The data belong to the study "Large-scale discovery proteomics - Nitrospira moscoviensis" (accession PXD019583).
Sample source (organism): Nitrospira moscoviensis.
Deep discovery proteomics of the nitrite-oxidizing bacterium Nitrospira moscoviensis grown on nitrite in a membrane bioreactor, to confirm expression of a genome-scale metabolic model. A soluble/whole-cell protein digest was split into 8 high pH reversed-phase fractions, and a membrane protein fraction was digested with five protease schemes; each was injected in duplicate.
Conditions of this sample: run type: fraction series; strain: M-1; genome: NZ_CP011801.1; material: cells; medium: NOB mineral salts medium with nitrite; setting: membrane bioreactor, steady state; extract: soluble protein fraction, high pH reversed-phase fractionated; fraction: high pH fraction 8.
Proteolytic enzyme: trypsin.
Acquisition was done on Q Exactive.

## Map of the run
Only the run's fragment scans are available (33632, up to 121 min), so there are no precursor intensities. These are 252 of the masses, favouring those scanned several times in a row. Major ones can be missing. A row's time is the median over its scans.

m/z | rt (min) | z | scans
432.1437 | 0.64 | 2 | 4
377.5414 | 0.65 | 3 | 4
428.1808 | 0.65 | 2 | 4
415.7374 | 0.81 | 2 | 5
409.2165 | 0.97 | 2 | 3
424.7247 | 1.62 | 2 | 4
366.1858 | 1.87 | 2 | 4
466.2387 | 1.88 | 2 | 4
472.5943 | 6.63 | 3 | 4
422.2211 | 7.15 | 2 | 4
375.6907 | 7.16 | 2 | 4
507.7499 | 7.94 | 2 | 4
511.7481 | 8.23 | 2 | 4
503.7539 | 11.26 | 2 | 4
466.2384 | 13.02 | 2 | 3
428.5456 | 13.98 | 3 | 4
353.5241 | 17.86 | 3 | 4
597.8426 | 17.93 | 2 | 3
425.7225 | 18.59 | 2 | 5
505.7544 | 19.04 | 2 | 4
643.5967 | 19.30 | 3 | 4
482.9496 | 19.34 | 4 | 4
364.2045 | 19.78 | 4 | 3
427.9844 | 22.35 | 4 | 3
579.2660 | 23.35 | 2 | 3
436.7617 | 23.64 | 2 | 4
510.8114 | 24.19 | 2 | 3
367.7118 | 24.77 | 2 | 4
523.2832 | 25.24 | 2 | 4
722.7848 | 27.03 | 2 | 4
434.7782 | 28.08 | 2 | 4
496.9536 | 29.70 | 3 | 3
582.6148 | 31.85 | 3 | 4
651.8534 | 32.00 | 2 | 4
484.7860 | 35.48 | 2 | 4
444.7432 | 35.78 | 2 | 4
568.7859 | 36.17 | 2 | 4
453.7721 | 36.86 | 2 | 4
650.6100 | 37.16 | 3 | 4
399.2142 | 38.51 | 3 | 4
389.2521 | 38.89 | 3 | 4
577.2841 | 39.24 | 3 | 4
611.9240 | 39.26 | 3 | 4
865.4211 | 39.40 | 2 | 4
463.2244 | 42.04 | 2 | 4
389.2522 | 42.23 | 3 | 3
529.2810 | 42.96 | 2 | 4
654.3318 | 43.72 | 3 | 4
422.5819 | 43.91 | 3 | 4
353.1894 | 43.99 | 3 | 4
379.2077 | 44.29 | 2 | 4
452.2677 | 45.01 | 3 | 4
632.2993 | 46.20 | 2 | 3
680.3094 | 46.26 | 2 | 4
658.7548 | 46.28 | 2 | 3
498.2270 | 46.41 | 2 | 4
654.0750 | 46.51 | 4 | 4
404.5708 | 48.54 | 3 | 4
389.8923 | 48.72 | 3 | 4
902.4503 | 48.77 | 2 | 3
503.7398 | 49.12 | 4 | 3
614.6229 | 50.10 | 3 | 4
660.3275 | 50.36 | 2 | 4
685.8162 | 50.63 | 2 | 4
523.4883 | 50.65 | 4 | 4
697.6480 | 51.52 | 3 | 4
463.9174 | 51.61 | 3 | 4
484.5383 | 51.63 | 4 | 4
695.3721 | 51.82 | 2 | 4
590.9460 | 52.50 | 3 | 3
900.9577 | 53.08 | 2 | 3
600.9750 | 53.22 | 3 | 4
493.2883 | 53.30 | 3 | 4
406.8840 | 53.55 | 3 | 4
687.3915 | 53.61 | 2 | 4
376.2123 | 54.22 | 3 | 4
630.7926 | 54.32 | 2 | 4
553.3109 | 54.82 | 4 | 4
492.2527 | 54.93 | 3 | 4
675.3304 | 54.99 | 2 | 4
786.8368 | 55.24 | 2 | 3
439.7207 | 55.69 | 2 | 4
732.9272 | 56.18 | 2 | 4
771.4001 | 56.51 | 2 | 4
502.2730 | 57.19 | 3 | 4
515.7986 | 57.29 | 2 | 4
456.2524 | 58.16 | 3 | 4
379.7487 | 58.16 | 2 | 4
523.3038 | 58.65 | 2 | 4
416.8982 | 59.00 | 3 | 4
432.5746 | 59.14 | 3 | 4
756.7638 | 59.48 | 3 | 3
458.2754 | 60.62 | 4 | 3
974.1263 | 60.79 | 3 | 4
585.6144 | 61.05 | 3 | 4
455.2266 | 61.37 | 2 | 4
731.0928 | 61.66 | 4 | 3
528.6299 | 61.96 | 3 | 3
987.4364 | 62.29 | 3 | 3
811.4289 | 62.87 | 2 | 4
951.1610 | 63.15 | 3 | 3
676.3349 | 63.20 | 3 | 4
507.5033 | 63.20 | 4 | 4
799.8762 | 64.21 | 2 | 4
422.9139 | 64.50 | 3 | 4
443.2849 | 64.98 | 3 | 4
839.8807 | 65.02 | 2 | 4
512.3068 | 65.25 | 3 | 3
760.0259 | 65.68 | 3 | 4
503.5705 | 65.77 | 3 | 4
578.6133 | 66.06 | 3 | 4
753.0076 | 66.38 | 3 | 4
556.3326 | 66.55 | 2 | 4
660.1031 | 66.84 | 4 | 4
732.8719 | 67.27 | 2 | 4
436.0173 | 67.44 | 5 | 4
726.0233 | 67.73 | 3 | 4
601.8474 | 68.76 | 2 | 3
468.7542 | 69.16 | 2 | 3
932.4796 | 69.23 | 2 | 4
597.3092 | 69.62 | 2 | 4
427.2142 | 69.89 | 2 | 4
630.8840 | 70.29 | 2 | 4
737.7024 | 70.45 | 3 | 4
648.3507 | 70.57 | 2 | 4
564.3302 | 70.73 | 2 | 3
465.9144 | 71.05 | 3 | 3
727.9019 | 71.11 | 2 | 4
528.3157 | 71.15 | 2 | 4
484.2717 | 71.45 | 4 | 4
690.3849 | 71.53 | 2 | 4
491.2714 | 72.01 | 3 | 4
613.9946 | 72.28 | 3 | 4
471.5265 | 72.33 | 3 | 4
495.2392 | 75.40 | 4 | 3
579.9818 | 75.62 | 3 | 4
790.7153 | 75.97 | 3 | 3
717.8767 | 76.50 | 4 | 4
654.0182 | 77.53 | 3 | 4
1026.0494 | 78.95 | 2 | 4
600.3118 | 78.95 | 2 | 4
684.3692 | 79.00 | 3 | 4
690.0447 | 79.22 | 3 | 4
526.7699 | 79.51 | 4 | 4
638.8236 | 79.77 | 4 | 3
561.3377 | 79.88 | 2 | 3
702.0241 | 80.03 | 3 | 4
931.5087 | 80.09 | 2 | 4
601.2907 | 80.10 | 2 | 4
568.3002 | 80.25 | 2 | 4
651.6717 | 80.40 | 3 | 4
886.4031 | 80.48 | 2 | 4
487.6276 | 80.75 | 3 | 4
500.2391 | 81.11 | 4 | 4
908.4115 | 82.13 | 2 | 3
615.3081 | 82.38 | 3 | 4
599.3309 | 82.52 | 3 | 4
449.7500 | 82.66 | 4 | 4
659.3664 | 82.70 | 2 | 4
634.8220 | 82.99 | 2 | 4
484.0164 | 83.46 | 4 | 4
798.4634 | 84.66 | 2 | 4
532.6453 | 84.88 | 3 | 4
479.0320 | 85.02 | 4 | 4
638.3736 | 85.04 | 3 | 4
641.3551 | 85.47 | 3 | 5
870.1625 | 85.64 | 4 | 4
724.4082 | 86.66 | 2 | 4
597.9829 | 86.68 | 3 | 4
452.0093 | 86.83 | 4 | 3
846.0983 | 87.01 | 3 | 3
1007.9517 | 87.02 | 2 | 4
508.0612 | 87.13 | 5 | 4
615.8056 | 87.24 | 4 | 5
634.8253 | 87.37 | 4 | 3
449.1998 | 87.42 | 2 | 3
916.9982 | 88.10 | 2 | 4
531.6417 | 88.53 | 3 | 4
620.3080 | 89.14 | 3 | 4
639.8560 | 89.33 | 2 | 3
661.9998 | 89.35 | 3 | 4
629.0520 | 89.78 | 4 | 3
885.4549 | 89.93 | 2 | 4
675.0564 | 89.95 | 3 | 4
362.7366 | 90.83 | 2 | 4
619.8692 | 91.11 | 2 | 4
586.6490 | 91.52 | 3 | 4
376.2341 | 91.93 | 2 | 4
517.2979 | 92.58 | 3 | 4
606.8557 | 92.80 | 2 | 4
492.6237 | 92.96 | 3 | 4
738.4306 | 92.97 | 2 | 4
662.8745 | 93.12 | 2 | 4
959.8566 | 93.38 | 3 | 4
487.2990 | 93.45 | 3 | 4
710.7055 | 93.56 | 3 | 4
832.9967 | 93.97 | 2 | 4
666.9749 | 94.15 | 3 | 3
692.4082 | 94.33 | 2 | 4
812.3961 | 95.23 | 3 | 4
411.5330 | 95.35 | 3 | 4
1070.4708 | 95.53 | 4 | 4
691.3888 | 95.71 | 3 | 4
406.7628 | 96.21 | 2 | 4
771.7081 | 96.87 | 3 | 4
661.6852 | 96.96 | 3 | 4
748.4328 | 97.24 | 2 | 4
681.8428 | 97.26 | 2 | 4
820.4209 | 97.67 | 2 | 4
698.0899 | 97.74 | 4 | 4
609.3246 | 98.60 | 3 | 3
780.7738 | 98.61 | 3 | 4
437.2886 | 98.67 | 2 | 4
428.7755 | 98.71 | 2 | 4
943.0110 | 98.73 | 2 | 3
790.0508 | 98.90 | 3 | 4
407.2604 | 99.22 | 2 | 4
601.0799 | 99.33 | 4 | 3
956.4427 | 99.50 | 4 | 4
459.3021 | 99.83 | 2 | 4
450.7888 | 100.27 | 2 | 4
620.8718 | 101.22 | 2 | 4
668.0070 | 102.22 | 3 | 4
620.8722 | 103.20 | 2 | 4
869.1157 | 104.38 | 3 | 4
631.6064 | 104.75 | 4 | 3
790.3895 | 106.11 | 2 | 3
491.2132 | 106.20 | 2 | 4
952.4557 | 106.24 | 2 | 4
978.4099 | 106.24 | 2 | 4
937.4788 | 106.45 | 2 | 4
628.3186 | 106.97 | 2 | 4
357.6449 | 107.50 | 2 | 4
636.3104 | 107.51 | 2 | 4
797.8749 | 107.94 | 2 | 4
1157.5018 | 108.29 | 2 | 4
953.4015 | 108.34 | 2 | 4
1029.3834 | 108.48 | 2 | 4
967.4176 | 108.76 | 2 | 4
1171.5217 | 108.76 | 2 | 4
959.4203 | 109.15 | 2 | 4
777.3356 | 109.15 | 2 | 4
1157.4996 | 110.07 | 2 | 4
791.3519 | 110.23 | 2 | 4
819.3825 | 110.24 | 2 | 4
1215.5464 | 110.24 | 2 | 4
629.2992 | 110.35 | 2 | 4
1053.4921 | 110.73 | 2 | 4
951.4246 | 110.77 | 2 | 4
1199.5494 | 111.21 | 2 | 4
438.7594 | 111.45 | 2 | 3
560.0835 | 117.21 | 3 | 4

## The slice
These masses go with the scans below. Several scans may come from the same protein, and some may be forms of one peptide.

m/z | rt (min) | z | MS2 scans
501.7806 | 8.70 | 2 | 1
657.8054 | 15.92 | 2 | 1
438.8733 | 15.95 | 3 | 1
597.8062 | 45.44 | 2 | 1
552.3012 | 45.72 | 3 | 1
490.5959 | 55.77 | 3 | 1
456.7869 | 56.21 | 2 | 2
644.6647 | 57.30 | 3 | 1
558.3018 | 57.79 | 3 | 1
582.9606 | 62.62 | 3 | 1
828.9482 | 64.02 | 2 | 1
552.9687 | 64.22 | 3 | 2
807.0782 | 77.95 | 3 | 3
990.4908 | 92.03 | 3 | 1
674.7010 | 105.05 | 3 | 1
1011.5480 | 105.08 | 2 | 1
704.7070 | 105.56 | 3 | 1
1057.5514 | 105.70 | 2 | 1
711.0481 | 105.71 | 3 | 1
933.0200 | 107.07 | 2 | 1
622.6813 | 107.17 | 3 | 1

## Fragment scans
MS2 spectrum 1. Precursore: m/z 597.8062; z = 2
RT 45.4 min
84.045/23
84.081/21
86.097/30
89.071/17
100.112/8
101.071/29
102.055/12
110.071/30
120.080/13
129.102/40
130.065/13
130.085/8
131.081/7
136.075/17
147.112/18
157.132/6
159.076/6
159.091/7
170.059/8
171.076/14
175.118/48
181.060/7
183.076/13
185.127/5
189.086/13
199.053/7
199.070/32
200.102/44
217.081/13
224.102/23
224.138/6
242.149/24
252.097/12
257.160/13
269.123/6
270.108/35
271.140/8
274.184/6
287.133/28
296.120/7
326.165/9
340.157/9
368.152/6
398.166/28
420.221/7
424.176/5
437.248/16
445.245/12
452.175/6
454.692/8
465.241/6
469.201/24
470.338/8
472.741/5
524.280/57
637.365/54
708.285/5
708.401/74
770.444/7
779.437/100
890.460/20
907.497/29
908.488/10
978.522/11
Hits:
  ESAQAALSYVR (confidence 99%)
Protein: Lon protease (lon, A0A0K2GGH6)
Fragment annotation: immonium E-18 at 84.05; immonium L/I at 86.10; immonium Q at 101.07; a1 at 102.06; internal SA-28 at 131.08; immonium Y at 136.08; internal AL-28 at 157.13; internal SA at 159.08; y1 at 175.12; internal AL at 185.13; a2 at 189.09; b2-18 at 199.07; internal AQ at 200.10; b2 at 217.08; y2-17 at 257.16; internal SAQ-18 at 269.12; b3-18 at 270.11; internal AQA at 271.14; y2 at 274.18; internal SAQ at 287.13; b4-18 at 398.17; y3-17 at 420.22; y3 at 437.25; y8-18^2 at 445.25; b5-18 at 469.20; y4 at 524.28; y5 at 637.37; y6 at 708.40; y7 at 779.44; y8-17 at 890.46; y8 at 907.50

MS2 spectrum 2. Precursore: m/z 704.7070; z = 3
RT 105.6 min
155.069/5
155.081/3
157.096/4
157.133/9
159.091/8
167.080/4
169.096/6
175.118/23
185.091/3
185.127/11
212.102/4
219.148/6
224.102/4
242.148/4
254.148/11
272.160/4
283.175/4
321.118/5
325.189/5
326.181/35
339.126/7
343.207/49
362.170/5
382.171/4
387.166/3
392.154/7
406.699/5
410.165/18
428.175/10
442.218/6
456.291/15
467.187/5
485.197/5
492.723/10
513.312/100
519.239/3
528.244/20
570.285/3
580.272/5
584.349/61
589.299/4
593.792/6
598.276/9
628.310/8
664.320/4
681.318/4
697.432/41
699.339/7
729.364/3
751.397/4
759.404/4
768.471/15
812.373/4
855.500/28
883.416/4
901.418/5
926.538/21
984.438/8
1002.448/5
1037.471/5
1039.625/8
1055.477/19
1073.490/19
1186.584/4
Hits:
  DGPSAGITMATAIASALAGIPAR (confidence 99%)
Protein: Lon protease (lon, A0A0K2GGH6)
Fragment annotation: internal GP at 155.08; internal PS-28 at 157.10; internal AI-28 at 157.13; internal PS-18 at 167.08; internal PA at 169.10; y1 at 175.12; internal PS at 185.09; internal AI at 185.13; internal AGI at 242.15; internal GIT-18 at 254.15; internal GIT at 272.16; y3-17 at 326.18; b4-18 at 339.13; y3 at 343.21; b5-18 at 410.17; b5 at 428.18; y4 at 456.29; b6-18 at 467.19; b6 at 485.20; y5 at 513.31; a7 at 570.29; b7-18 at 580.27; y6 at 584.35; b7 at 598.28; b8-18 at 681.32; y7 at 697.43; y8 at 768.47; y9 at 855.50; y10 at 926.54; b11-18 at 984.44; b11 at 1002.45; y11 at 1039.63; b12-18 at 1055.48; b12 at 1073.49

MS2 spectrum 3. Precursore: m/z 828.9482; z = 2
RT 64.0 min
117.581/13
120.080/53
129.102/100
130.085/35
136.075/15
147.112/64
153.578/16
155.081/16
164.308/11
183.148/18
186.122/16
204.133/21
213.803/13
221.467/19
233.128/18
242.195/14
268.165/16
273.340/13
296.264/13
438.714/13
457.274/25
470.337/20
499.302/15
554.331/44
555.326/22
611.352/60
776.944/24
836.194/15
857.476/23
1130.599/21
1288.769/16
Hits:
  MKGPILC(+57.02)FVGPPGVGK (confidence 90%)
Protein: Lon protease (lon, A0A0K2GGH6)
Fragment annotation: immonium F at 120.08; y1-18 at 129.10; y1-17 at 130.09; y1 at 147.11; internal GP at 155.08; y2-18 at 186.12; y2 at 204.13; internal GPI at 268.17; y5 at 457.27; y6 at 554.33; y7 at 611.35; y9 at 857.48; y11 at 1130.60

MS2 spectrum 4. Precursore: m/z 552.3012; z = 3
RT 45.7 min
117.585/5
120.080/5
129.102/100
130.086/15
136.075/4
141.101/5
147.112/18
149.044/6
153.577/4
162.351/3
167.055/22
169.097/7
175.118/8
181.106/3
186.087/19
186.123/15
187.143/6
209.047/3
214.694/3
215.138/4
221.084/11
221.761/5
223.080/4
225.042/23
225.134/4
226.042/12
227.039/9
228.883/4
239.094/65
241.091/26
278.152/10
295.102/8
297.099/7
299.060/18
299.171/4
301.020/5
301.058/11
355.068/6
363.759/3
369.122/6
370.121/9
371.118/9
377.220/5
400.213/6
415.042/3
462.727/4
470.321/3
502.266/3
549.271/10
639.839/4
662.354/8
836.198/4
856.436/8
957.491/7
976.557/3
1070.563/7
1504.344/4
Hits:
  GKGQLTLTGHLGDVMK (confidence 99%)
Protein: Lon protease (lon, A0A0K2GGH6)
Fragment annotation: y1-18 at 129.10; y1-17 at 130.09; y1 at 147.11; b2-17 at 169.10; b2 at 186.12; b3-18 at 225.13; y2 at 278.15; internal GQL at 299.17; y3 at 377.22; y7^2 at 400.21; y5 at 549.27; b13^2 at 639.84; y6 at 662.35; y8 at 856.44; y9 at 957.49; y10 at 1070.56

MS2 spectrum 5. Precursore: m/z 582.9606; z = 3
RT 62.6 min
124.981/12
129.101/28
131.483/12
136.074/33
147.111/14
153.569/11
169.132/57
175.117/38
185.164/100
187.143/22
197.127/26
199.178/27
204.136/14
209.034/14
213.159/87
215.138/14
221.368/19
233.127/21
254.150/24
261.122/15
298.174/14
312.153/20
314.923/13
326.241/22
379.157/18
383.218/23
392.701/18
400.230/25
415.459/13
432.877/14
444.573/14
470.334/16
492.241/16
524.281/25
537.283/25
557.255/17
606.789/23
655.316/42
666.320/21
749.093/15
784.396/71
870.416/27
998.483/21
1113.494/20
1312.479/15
Hits:
  ITNYIQTEPYYSVR (confidence 90%)
Protein: Lon protease (lon, A0A0K2GGH6)
Fragment annotation: immonium Y at 136.07; y1 at 175.12; a2 at 187.14; b2-18 at 197.13; b2 at 215.14; b3-17 at 312.15; internal TNY at 379.16; y6^2 at 392.70; b4 at 492.24; y4 at 524.28; y6 at 784.40
Another precursor seems to contribute: LVILPVDQGFEHGPAR (3+), giving b2 at 213.16; b3 at 326.24; y4 at 400.23; y5 at 537.28; y8 at 870.42; y10 at 1113.49

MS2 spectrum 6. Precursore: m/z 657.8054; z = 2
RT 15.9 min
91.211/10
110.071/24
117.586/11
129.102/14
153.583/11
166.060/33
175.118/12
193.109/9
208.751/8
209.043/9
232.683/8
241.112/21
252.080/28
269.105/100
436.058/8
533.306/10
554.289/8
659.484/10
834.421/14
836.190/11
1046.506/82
Hits:
  MHPDTAESATVR (confidence 90%)
Protein: Lon protease (lon, A0A0K2GGH6)
Fragment annotation: immonium H at 110.07; y1 at 175.12; a2 at 241.11; b2 at 269.11; y5 at 533.31; y8 at 834.42; y10 at 1046.51

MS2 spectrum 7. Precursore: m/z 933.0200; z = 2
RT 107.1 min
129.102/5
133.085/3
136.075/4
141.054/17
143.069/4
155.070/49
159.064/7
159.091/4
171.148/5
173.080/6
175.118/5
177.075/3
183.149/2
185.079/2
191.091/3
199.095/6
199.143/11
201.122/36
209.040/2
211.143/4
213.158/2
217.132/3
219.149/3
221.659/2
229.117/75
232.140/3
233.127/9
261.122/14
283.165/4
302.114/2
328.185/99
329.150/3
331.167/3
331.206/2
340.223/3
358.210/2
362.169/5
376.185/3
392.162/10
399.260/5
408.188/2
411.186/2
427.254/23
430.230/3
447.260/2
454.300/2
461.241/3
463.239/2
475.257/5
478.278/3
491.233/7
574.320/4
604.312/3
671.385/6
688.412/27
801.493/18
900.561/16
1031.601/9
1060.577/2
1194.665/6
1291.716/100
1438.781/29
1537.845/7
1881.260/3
Hits:
  DIVVFPYMVLPLFVGR (confidence 99%)
Protein: Lon protease (lon, A0A0K2GGH6)
Fragment annotation: immonium Y at 136.08; internal VV-28 at 171.15; y1 at 175.12; internal LP-28 at 183.15; internal VV at 199.14; a2 at 201.12; internal LP at 211.14; internal IV at 213.16; b2 at 229.12; y2 at 232.14; internal PY-28 at 233.13; internal PY at 261.12; b3 at 328.19; y3 at 331.21; internal PLF at 358.21; internal PYM at 392.16; a4 at 399.26; internal FPY at 408.19; b4 at 427.25; y4 at 478.28; internal PYMV at 491.23; b5 at 574.32; internal PYMVL at 604.31; y6 at 688.41; y7 at 801.49; y8 at 900.56; y9 at 1031.60; y10 at 1194.67; y11 at 1291.72; y12 at 1438.78; y13 at 1537.85

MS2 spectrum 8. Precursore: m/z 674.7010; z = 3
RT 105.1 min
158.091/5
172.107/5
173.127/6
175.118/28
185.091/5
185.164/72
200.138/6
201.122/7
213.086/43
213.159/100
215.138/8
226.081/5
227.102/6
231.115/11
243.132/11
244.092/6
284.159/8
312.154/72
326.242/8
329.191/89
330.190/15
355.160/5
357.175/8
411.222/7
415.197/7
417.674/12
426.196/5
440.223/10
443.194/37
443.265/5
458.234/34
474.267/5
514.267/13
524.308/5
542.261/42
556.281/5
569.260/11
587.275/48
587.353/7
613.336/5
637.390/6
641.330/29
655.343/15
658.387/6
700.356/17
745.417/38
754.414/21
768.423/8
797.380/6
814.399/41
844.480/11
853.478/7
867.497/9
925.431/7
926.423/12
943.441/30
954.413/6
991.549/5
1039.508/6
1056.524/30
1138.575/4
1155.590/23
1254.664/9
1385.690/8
Hits:
  VLIPDVMVVIENLEEPGR (confidence 99%)
Protein: Lon protease (lon, A0A0K2GGH6)
Fragment annotation: y1-17 at 158.09; y1 at 175.12; internal PD-28 at 185.09; a2 at 185.16; internal PD at 213.09; b2 at 213.16; internal IE-28 at 215.14; internal EN-18 at 226.08; internal EP at 227.10; internal VM at 231.12; internal IE at 243.13; internal EN at 244.09; internal PDV at 312.15; b3 at 326.24; y3 at 329.19; internal IEN at 357.18; y4-18 at 440.22; internal PDVM at 443.19; internal MVVI at 443.27; y4 at 458.23; internal PDVMV at 542.26; y5-18 at 569.26; y5 at 587.28; b6 at 637.39; internal PDVMVV at 641.33; y6 at 700.36; b7 at 768.42; y7-17 at 797.38; y7 at 814.40; b8 at 867.50; y8-18 at 925.43; y8-17 at 926.42; y8 at 943.44; y9-17 at 1039.51; y9 at 1056.52; y10-17 at 1138.58; y10 at 1155.59; y11 at 1254.66; y12 at 1385.69
Another precursor seems to contribute: VTPEQAFNM(+15.99)FVSALEVAR (3+), giving b2 at 201.12; y4 at 474.27; y6 at 658.39; y7 at 745.42; y8 at 844.48; y9 at 991.55

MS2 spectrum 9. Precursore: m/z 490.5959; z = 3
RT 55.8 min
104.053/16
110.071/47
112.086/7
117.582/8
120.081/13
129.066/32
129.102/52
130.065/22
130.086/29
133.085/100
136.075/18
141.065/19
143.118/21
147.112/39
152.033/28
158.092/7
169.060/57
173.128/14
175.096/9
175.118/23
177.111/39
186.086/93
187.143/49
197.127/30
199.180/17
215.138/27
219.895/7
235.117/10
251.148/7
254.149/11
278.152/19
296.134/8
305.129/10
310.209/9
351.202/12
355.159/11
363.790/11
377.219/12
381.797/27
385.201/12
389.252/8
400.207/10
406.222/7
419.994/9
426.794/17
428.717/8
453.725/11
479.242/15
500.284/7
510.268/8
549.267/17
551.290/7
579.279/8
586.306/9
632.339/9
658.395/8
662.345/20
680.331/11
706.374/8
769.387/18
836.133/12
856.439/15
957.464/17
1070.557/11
Against scan 4, this peptide measures about 185.12 Da lighter. Shared peaks include scan 4's y1, y2, y3, y5, y6, y7^2, y8 and y10.
Hits:
  GQLTLTGHLGDVMK (confidence 99%)
Protein: Lon protease (lon, A0A0K2GGH6)
Fragment annotation: immonium M at 104.05; immonium H at 110.07; y1-18 at 129.10; y1-17 at 130.09; y1 at 147.11; a2 at 158.09; b2-17 at 169.06; b2 at 186.09; y2 at 278.15; internal TGH at 296.13; y3 at 377.22; y7^2 at 400.21; y8^2 at 428.72; y9^2 at 479.24; y5 at 549.27; y11^2 at 586.31; y6 at 662.35; y8 at 856.44; y9 at 957.46; y10 at 1070.56

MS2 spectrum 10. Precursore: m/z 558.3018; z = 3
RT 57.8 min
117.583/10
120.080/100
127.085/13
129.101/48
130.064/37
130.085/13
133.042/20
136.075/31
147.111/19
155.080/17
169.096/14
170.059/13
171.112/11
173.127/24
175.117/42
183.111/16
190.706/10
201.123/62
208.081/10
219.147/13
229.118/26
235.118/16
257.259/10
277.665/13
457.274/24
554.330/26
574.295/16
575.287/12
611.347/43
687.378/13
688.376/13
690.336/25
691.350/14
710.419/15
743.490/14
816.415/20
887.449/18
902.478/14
Compared with scan 3, the neutral mass is about 16.00 Da heavier. Shared peaks include that scan's y1, y5, y6 and y7.
Hits:
  M(+15.99)KGPILC(+57.02)FVGPPGVGK (confidence 90%)
Protein: Lon protease (lon, A0A0K2GGH6)
Fragment annotation: immonium F at 120.08; y1-18 at 129.10; y1-17 at 130.09; immonium C(cam) at 133.04; y1 at 147.11; y6^2 at 277.67; y5 at 457.27; y6 at 554.33; y7 at 611.35; y8 at 710.42; b7 at 816.42

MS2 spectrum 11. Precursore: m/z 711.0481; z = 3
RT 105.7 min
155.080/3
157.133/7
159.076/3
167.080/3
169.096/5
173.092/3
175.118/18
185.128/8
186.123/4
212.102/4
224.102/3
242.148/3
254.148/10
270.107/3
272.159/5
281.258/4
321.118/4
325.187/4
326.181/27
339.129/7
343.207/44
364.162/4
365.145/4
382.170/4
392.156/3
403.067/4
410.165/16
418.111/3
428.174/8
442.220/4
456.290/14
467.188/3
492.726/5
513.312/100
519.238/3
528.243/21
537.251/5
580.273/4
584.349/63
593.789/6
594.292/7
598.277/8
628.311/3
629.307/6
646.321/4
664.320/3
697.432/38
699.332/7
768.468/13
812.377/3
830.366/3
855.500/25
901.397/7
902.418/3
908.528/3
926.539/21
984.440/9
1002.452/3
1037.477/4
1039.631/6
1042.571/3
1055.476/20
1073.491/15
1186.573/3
Hits:
  DGPSAGITM(+15.99)ATAIASALAGIPAR via the M+3 peak (confidence 90%)
Protein: Lon protease (lon, A0A0K2GGH6)
Fragment annotation: internal GP at 155.08; internal AI-28 at 157.13; internal SA at 159.08; internal PA at 169.10; internal AT at 173.09; y1 at 175.12; internal AI at 185.13; internal AGI at 242.15; internal GIT-18 at 254.15; b3 at 270.11; internal GIT at 272.16; y3-17 at 326.18; b4-18 at 339.13; y3 at 343.21; b5-18 at 410.17; b5 at 428.17; y4 at 456.29; b6-18 at 467.19; y5 at 513.31; b7-18 at 580.27; y6 at 584.35; b7 at 598.28; y7 at 697.43; b8 at 699.33; y8 at 768.47; y9 at 855.50; y10-18 at 908.53; y10 at 926.54

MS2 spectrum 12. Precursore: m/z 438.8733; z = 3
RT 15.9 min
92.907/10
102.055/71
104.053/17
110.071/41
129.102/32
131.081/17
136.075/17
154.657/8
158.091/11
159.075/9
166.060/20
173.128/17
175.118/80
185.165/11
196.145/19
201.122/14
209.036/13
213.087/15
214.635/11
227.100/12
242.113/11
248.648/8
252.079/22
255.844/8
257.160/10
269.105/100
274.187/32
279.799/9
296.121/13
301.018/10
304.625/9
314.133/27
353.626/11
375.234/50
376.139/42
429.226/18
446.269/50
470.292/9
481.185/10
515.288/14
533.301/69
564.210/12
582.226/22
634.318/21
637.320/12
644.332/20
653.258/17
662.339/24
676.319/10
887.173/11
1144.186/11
The same neutral mass as scan 6, at another charge and at about the same time. Shared peaks include that scan's b2, y1 and y5.
Hits:
  MHPDTAESATVR (confidence 99%)
Protein: Lon protease (lon, A0A0K2GGH6)
Fragment annotation: immonium E at 102.06; immonium M at 104.05; immonium H at 110.07; internal SA-28 at 131.08; y1-17 at 158.09; internal SA at 159.08; internal TV-28 at 173.13; y1 at 175.12; internal TV at 201.12; internal PD at 213.09; y4-18^2 at 214.64; y2-17 at 257.16; b2 at 269.11; y2 at 274.19; internal PDT-18 at 296.12; internal PDT at 314.13; y3 at 375.23; y4 at 446.27; b4 at 481.19; y5-18 at 515.29; y5 at 533.30; b5-18 at 564.21; b5 at 582.23; y6-18 at 644.33; b6 at 653.26; y6 at 662.34

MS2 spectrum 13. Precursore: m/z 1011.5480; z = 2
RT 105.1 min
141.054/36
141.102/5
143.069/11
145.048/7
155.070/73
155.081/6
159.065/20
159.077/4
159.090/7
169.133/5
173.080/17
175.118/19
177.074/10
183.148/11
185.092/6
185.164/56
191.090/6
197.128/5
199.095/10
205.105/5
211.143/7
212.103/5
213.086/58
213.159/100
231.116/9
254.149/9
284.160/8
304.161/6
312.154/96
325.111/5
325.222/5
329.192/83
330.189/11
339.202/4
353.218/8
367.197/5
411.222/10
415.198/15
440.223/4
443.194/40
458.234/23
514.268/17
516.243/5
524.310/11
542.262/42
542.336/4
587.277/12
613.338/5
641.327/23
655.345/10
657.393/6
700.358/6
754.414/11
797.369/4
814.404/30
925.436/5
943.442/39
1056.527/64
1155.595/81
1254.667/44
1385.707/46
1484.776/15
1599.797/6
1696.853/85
The same neutral mass as scan 8, in a different charge state and at about the same time. The peaks in common include that scan's y5, y6, y7, y8, y9, y10, y11 and y12.
Hits:
  VLIPDVMVVIENLEEPGR (confidence 99%)
Protein: Lon protease (lon, A0A0K2GGH6)
Fragment annotation: internal PG at 155.08; y1 at 175.12; internal IP-28 at 183.15; internal PD-28 at 185.09; a2 at 185.16; internal IP at 211.14; internal PD at 213.09; b2 at 213.16; internal VM at 231.12; internal PDV at 312.15; y3 at 329.19; y4-18 at 440.22; internal PDVM at 443.19; y4 at 458.23; internal PDVMV at 542.26; y5 at 587.28; internal PDVMVV at 641.33; y6 at 700.36; y7-17 at 797.37; y7 at 814.40; y8-18 at 925.44; y8 at 943.44; y9 at 1056.53; y10 at 1155.60; y11 at 1254.67; y12 at 1385.71; y13 at 1484.78; y14 at 1599.80; y15 at 1696.85

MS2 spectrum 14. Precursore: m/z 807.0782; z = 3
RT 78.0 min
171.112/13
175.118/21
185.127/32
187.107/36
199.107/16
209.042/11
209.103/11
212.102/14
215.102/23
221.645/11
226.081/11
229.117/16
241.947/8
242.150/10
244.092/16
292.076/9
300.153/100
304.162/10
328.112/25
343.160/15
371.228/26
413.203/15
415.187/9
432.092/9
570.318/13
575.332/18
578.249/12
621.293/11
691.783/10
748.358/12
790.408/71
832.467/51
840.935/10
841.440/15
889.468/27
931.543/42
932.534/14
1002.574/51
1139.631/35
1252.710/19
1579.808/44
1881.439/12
Hits:
  ALDVENPTPDDIHAVGTVGIVMR (confidence 99%)
Protein: Lon protease (lon, A0A0K2GGH6)
Fragment annotation: internal AV at 171.11; y1 at 175.12; b2 at 185.13; internal DV-28 at 187.11; internal PT at 199.11; internal HA at 209.10; internal NP at 212.10; internal DV at 215.10; internal EN-18 at 226.08; internal LD at 229.12; internal EN at 244.09; b3 at 300.15; internal PDD at 328.11; internal VEN at 343.16; internal TVGI at 371.23; y11^2 at 570.32; y5 at 575.33; y15^2 at 790.41; y8 at 832.47; y16^2 at 840.94; y16^2 iso1 at 841.44; y17^2 at 889.47; y9 at 931.54; y10 at 1002.57; y11 at 1139.63; y12 at 1252.71; y15 at 1579.81

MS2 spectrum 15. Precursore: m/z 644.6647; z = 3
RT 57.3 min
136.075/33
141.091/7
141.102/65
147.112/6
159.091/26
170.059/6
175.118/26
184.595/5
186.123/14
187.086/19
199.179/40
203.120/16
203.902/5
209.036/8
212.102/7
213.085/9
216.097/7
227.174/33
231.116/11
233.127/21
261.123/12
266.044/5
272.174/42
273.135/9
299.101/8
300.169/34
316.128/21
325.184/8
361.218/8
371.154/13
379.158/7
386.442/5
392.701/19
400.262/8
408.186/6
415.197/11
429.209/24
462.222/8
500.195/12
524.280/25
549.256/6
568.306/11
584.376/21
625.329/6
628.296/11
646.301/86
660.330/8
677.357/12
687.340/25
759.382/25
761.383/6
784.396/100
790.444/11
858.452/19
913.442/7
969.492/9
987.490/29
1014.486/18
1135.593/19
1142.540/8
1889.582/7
Against scan 5, this peptide measures about 185.11 Da heavier. The peaks in common include scan 5's y1, y4, y6 and y6^2. Moved by the same mass: scan 5's b4 to 677.36 (b6 here).
Hits:
  GKITNYIQTEPYYSVR (confidence 99%)
Protein: Lon protease (lon, A0A0K2GGH6)
Fragment annotation: immonium Y at 136.08; b3-18^2 at 141.10; y1 at 175.12; b2 at 186.12; y3 at 361.22; internal TNY at 379.16; y6^2 at 392.70; y4 at 524.28; b6-17 at 660.33; b6 at 677.36; y5 at 687.34; y6 at 784.40; b7 at 790.44; y7 at 913.44; y8 at 1014.49; y9 at 1142.54
Another precursor seems to contribute: IWEVLPSGEEK (2+), giving y1 at 147.11; b2 at 300.17; b3 at 429.21; y6 at 646.30; y7 at 759.38; y8 at 858.45; y9 at 987.49

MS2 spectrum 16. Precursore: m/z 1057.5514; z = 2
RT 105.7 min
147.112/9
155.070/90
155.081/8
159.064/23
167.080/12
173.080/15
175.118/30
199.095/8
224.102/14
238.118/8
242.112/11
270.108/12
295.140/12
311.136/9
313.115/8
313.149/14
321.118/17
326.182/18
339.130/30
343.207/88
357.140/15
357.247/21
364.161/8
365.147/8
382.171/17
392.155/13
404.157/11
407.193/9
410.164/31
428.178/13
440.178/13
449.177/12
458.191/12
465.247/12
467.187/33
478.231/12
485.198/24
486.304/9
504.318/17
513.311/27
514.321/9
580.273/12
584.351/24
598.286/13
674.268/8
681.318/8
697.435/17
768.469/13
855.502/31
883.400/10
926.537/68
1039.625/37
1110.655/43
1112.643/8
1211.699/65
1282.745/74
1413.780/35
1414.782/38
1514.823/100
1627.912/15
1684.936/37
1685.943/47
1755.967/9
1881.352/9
Hits:
  DGPSAGITMATAIASALAGIPAR via the M+2 peak (confidence 90%)
Protein: Lon protease (lon, A0A0K2GGH6)
Fragment annotation: internal GP at 155.08; y1 at 175.12; a3 at 242.11; b3 at 270.11; internal GPSA at 313.15; y3-17 at 326.18; b4-18 at 339.13; y3 at 343.21; b4 at 357.14; b5-18 at 410.16; b5 at 428.18; b6-18 at 467.19; b6 at 485.20; y5 at 513.31; b7-18 at 580.27; y6 at 584.35; b7 at 598.29; b8-18 at 681.32; y7 at 697.44; y8 at 768.47; y9 at 855.50; b10-18 at 883.40; y10 at 926.54; y11 at 1039.63; y12 at 1110.66; y13 at 1211.70; y14 at 1282.75; y15 at 1413.78; y15 iso1 at 1414.78; y16 at 1514.82; y17 at 1627.91; y18 at 1684.94; y18 iso1 at 1685.94; y19 at 1755.97

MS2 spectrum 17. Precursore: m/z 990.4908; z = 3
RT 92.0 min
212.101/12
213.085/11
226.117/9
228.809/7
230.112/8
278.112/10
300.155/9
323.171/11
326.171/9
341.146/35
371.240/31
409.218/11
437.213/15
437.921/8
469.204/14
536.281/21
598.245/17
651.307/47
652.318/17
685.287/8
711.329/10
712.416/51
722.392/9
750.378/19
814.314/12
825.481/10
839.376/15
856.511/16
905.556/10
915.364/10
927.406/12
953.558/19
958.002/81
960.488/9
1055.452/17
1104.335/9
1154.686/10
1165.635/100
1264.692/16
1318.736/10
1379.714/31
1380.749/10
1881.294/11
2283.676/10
Hits:
  TDPNEQEIQPPQNVDVPDQLPMLPVR (confidence 90%)
Protein: Lon protease (lon, A0A0K2GGH6)
Fragment annotation: internal PN at 212.10; internal DP at 213.09; internal QP at 226.12; internal QPP at 323.17; internal PNE at 341.15; y3 at 371.24; internal PPQN at 437.21; internal PNEQ at 469.20; internal PPQNV at 536.28; internal PNEQE at 598.25; internal PPQNVD at 651.31; b6 at 685.29; internal PNEQEI at 711.33; y6 at 712.42; b7 at 814.31; b8 at 927.41; y8 at 953.56; y17^2 at 958.00; b9 at 1055.45; y10 at 1165.64; y11 at 1264.69; y12 at 1379.71

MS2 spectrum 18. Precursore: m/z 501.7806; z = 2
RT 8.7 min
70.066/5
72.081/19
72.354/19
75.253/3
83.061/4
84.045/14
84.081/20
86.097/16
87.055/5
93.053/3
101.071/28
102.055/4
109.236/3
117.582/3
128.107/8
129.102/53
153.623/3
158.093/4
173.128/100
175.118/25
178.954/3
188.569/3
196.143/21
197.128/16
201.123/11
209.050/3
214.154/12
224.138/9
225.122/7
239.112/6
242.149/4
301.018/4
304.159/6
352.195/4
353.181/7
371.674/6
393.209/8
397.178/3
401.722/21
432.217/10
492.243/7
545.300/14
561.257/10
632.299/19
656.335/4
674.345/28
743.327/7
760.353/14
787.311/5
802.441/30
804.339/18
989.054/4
Hits:
  TVKEQIER (confidence 99%)
Protein: Lon protease (lon, A0A0K2GGH6)
Fragment annotation: immonium V at 72.08; immonium E-18 at 84.05; immonium K-17 at 84.08; immonium L/I at 86.10; immonium Q at 101.07; immonium E at 102.06; y1-17 at 158.09; a2 at 173.13; y1 at 175.12; b2 at 201.12; internal QI-28 at 214.15; internal QI at 242.15; y2 at 304.16; y6-17^2 at 393.21; y6^2 at 401.72; y4 at 545.30; y5-18 at 656.34; y5 at 674.35; y6 at 802.44

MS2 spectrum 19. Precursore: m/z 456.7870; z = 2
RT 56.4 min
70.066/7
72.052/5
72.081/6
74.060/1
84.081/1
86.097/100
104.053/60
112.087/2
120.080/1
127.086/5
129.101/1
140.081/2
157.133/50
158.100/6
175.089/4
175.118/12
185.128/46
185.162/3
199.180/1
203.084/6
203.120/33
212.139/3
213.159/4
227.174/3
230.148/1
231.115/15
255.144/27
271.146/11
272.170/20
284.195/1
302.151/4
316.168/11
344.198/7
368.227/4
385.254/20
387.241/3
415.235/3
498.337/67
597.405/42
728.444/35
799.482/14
Hits:
  LAMVILPR (confidence 99%)
Protein: Lon protease (lon, A0A0K2GGH6)
Fragment annotation: immonium P at 70.07; immonium V at 72.08; immonium L/I at 86.10; immonium M at 104.05; immonium R-17 at 112.09; a2 at 157.13; internal AM-28 at 175.09; y1 at 175.12; b2 at 185.13; internal VI-28 at 185.16; internal IL-28 at 199.18; internal AM at 203.08; internal MV-28 at 203.12; internal VI at 213.16; internal IL at 227.17; internal MV at 231.12; y2-17 at 255.14; y2 at 272.17; internal AMV at 302.15; b3 at 316.17; internal MVI at 344.20; y3-17 at 368.23; y3 at 385.25; a4 at 387.24; b4 at 415.24; y4 at 498.34; y5 at 597.41; y6 at 728.44; y7 at 799.48

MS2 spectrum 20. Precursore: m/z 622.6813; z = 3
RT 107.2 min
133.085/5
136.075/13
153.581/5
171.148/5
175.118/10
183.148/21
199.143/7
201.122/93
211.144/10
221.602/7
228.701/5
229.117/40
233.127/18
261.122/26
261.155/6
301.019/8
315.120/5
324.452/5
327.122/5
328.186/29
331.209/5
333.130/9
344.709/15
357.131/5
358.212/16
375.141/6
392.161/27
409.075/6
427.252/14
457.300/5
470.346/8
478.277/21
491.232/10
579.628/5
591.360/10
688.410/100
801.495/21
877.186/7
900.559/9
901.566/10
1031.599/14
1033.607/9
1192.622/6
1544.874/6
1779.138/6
Hits:
  DIVVFPYMVLPLFVGR via the M+1 peak (confidence 99%)
Protein: Lon protease (lon, A0A0K2GGH6)
Fragment annotation: immonium Y at 136.08; internal VV-28 at 171.15; y1 at 175.12; internal LP-28 at 183.15; internal VV at 199.14; a2 at 201.12; internal LP at 211.14; b2 at 229.12; internal PY-28 at 233.13; internal PY at 261.12; b3 at 328.19; y3 at 331.21; y6^2 at 344.71; internal PLF at 358.21; internal PYM at 392.16; b4 at 427.25; y4 at 478.28; internal PYMV at 491.23; y5 at 591.36; y6 at 688.41; y7 at 801.50; y8 at 900.56; y8 iso1 at 901.57; y9 at 1031.60

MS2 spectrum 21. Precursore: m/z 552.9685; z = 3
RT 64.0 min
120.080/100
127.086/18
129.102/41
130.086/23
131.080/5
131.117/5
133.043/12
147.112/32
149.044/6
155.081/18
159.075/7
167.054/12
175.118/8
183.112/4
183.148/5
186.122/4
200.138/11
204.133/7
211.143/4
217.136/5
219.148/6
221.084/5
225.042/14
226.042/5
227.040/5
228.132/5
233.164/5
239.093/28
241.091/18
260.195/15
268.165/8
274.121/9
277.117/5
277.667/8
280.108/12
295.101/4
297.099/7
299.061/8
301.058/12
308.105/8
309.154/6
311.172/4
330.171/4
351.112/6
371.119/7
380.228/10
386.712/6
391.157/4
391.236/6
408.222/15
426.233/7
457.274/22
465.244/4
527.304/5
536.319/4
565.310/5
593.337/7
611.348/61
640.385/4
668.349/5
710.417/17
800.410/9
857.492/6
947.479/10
The same neutral mass as scan 3, in a different charge state and at about the same time. The peaks in common include that scan's y1, y2, y5, y7 and y9.
Hits:
  MKGPILC(+57.02)FVGPPGVGK (confidence 99%)
Protein: Lon protease (lon, A0A0K2GGH6)
Fragment annotation: immonium F at 120.08; internal GP-28 at 127.09; y1-18 at 129.10; y1-17 at 130.09; immonium C(cam) at 133.04; y1 at 147.11; internal GP at 155.08; internal PI-28 at 183.15; y2-18 at 186.12; y2 at 204.13; internal PI at 211.14; internal GPI at 268.17; internal LC(+57.02) at 274.12; y6^2 at 277.67; internal C(+57.02)F-28 at 280.11; internal C(+57.02)F at 308.11; internal GPPG at 309.15; internal PGVG at 311.17; internal PPGVG at 408.22; y5 at 457.27; b5 at 527.30; y7 at 611.35; b6 at 640.39; y8 at 710.42; b7 at 800.41; y9 at 857.49; b8 at 947.48

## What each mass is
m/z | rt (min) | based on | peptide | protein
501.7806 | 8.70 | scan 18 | TVKEQIER | lon
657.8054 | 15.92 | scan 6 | MHPDTAESATVR | lon
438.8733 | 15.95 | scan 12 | MHPDTAESATVR | lon
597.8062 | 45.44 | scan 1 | ESAQAALSYVR | lon
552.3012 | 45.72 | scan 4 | GKGQLTLTGHLGDVMK | lon
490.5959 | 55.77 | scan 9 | GQLTLTGHLGDVMK | lon
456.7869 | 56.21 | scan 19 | LAMVILPR | lon
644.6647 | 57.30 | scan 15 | GKITNYIQTEPYYSVR | lon
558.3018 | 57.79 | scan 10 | M(+15.99)KGPILC(+57.02)FVGPPGVGK | lon
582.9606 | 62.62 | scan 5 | ITNYIQTEPYYSVR | lon
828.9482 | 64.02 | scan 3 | MKGPILC(+57.02)FVGPPGVGK | lon
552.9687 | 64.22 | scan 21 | MKGPILC(+57.02)FVGPPGVGK | lon
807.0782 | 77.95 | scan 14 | ALDVENPTPDDIHAVGTVGIVMR | lon
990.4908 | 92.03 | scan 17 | TDPNEQEIQPPQNVDVPDQLPMLPVR | lon
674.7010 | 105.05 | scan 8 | VLIPDVMVVIENLEEPGR | lon
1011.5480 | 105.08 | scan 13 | VLIPDVMVVIENLEEPGR | lon
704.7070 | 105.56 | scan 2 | DGPSAGITMATAIASALAGIPAR | lon
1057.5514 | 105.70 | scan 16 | DGPSAGITMATAIASALAGIPAR via the M+2 peak | lon
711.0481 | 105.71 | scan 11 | DGPSAGITM(+15.99)ATAIASALAGIPAR via the M+3 peak | lon
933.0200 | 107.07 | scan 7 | DIVVFPYMVLPLFVGR | lon
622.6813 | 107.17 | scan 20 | DIVVFPYMVLPLFVGR via the M+1 peak | lon

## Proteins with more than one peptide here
- Scans 1, 2, 3, 4, 5, 6, 7, 8, 9, 10, 11, 12, 13, 14, 15, 16, 17, 18, 19, 20 and 21: 14 peptides of Lon protease (lon, A0A0K2GGH6). These scans cover residues 2-43, 67-89, 108-123, 145-152, 159-176, 293-304, 359-374, 632-658, 688-710 and 743-750 of its 835 residues.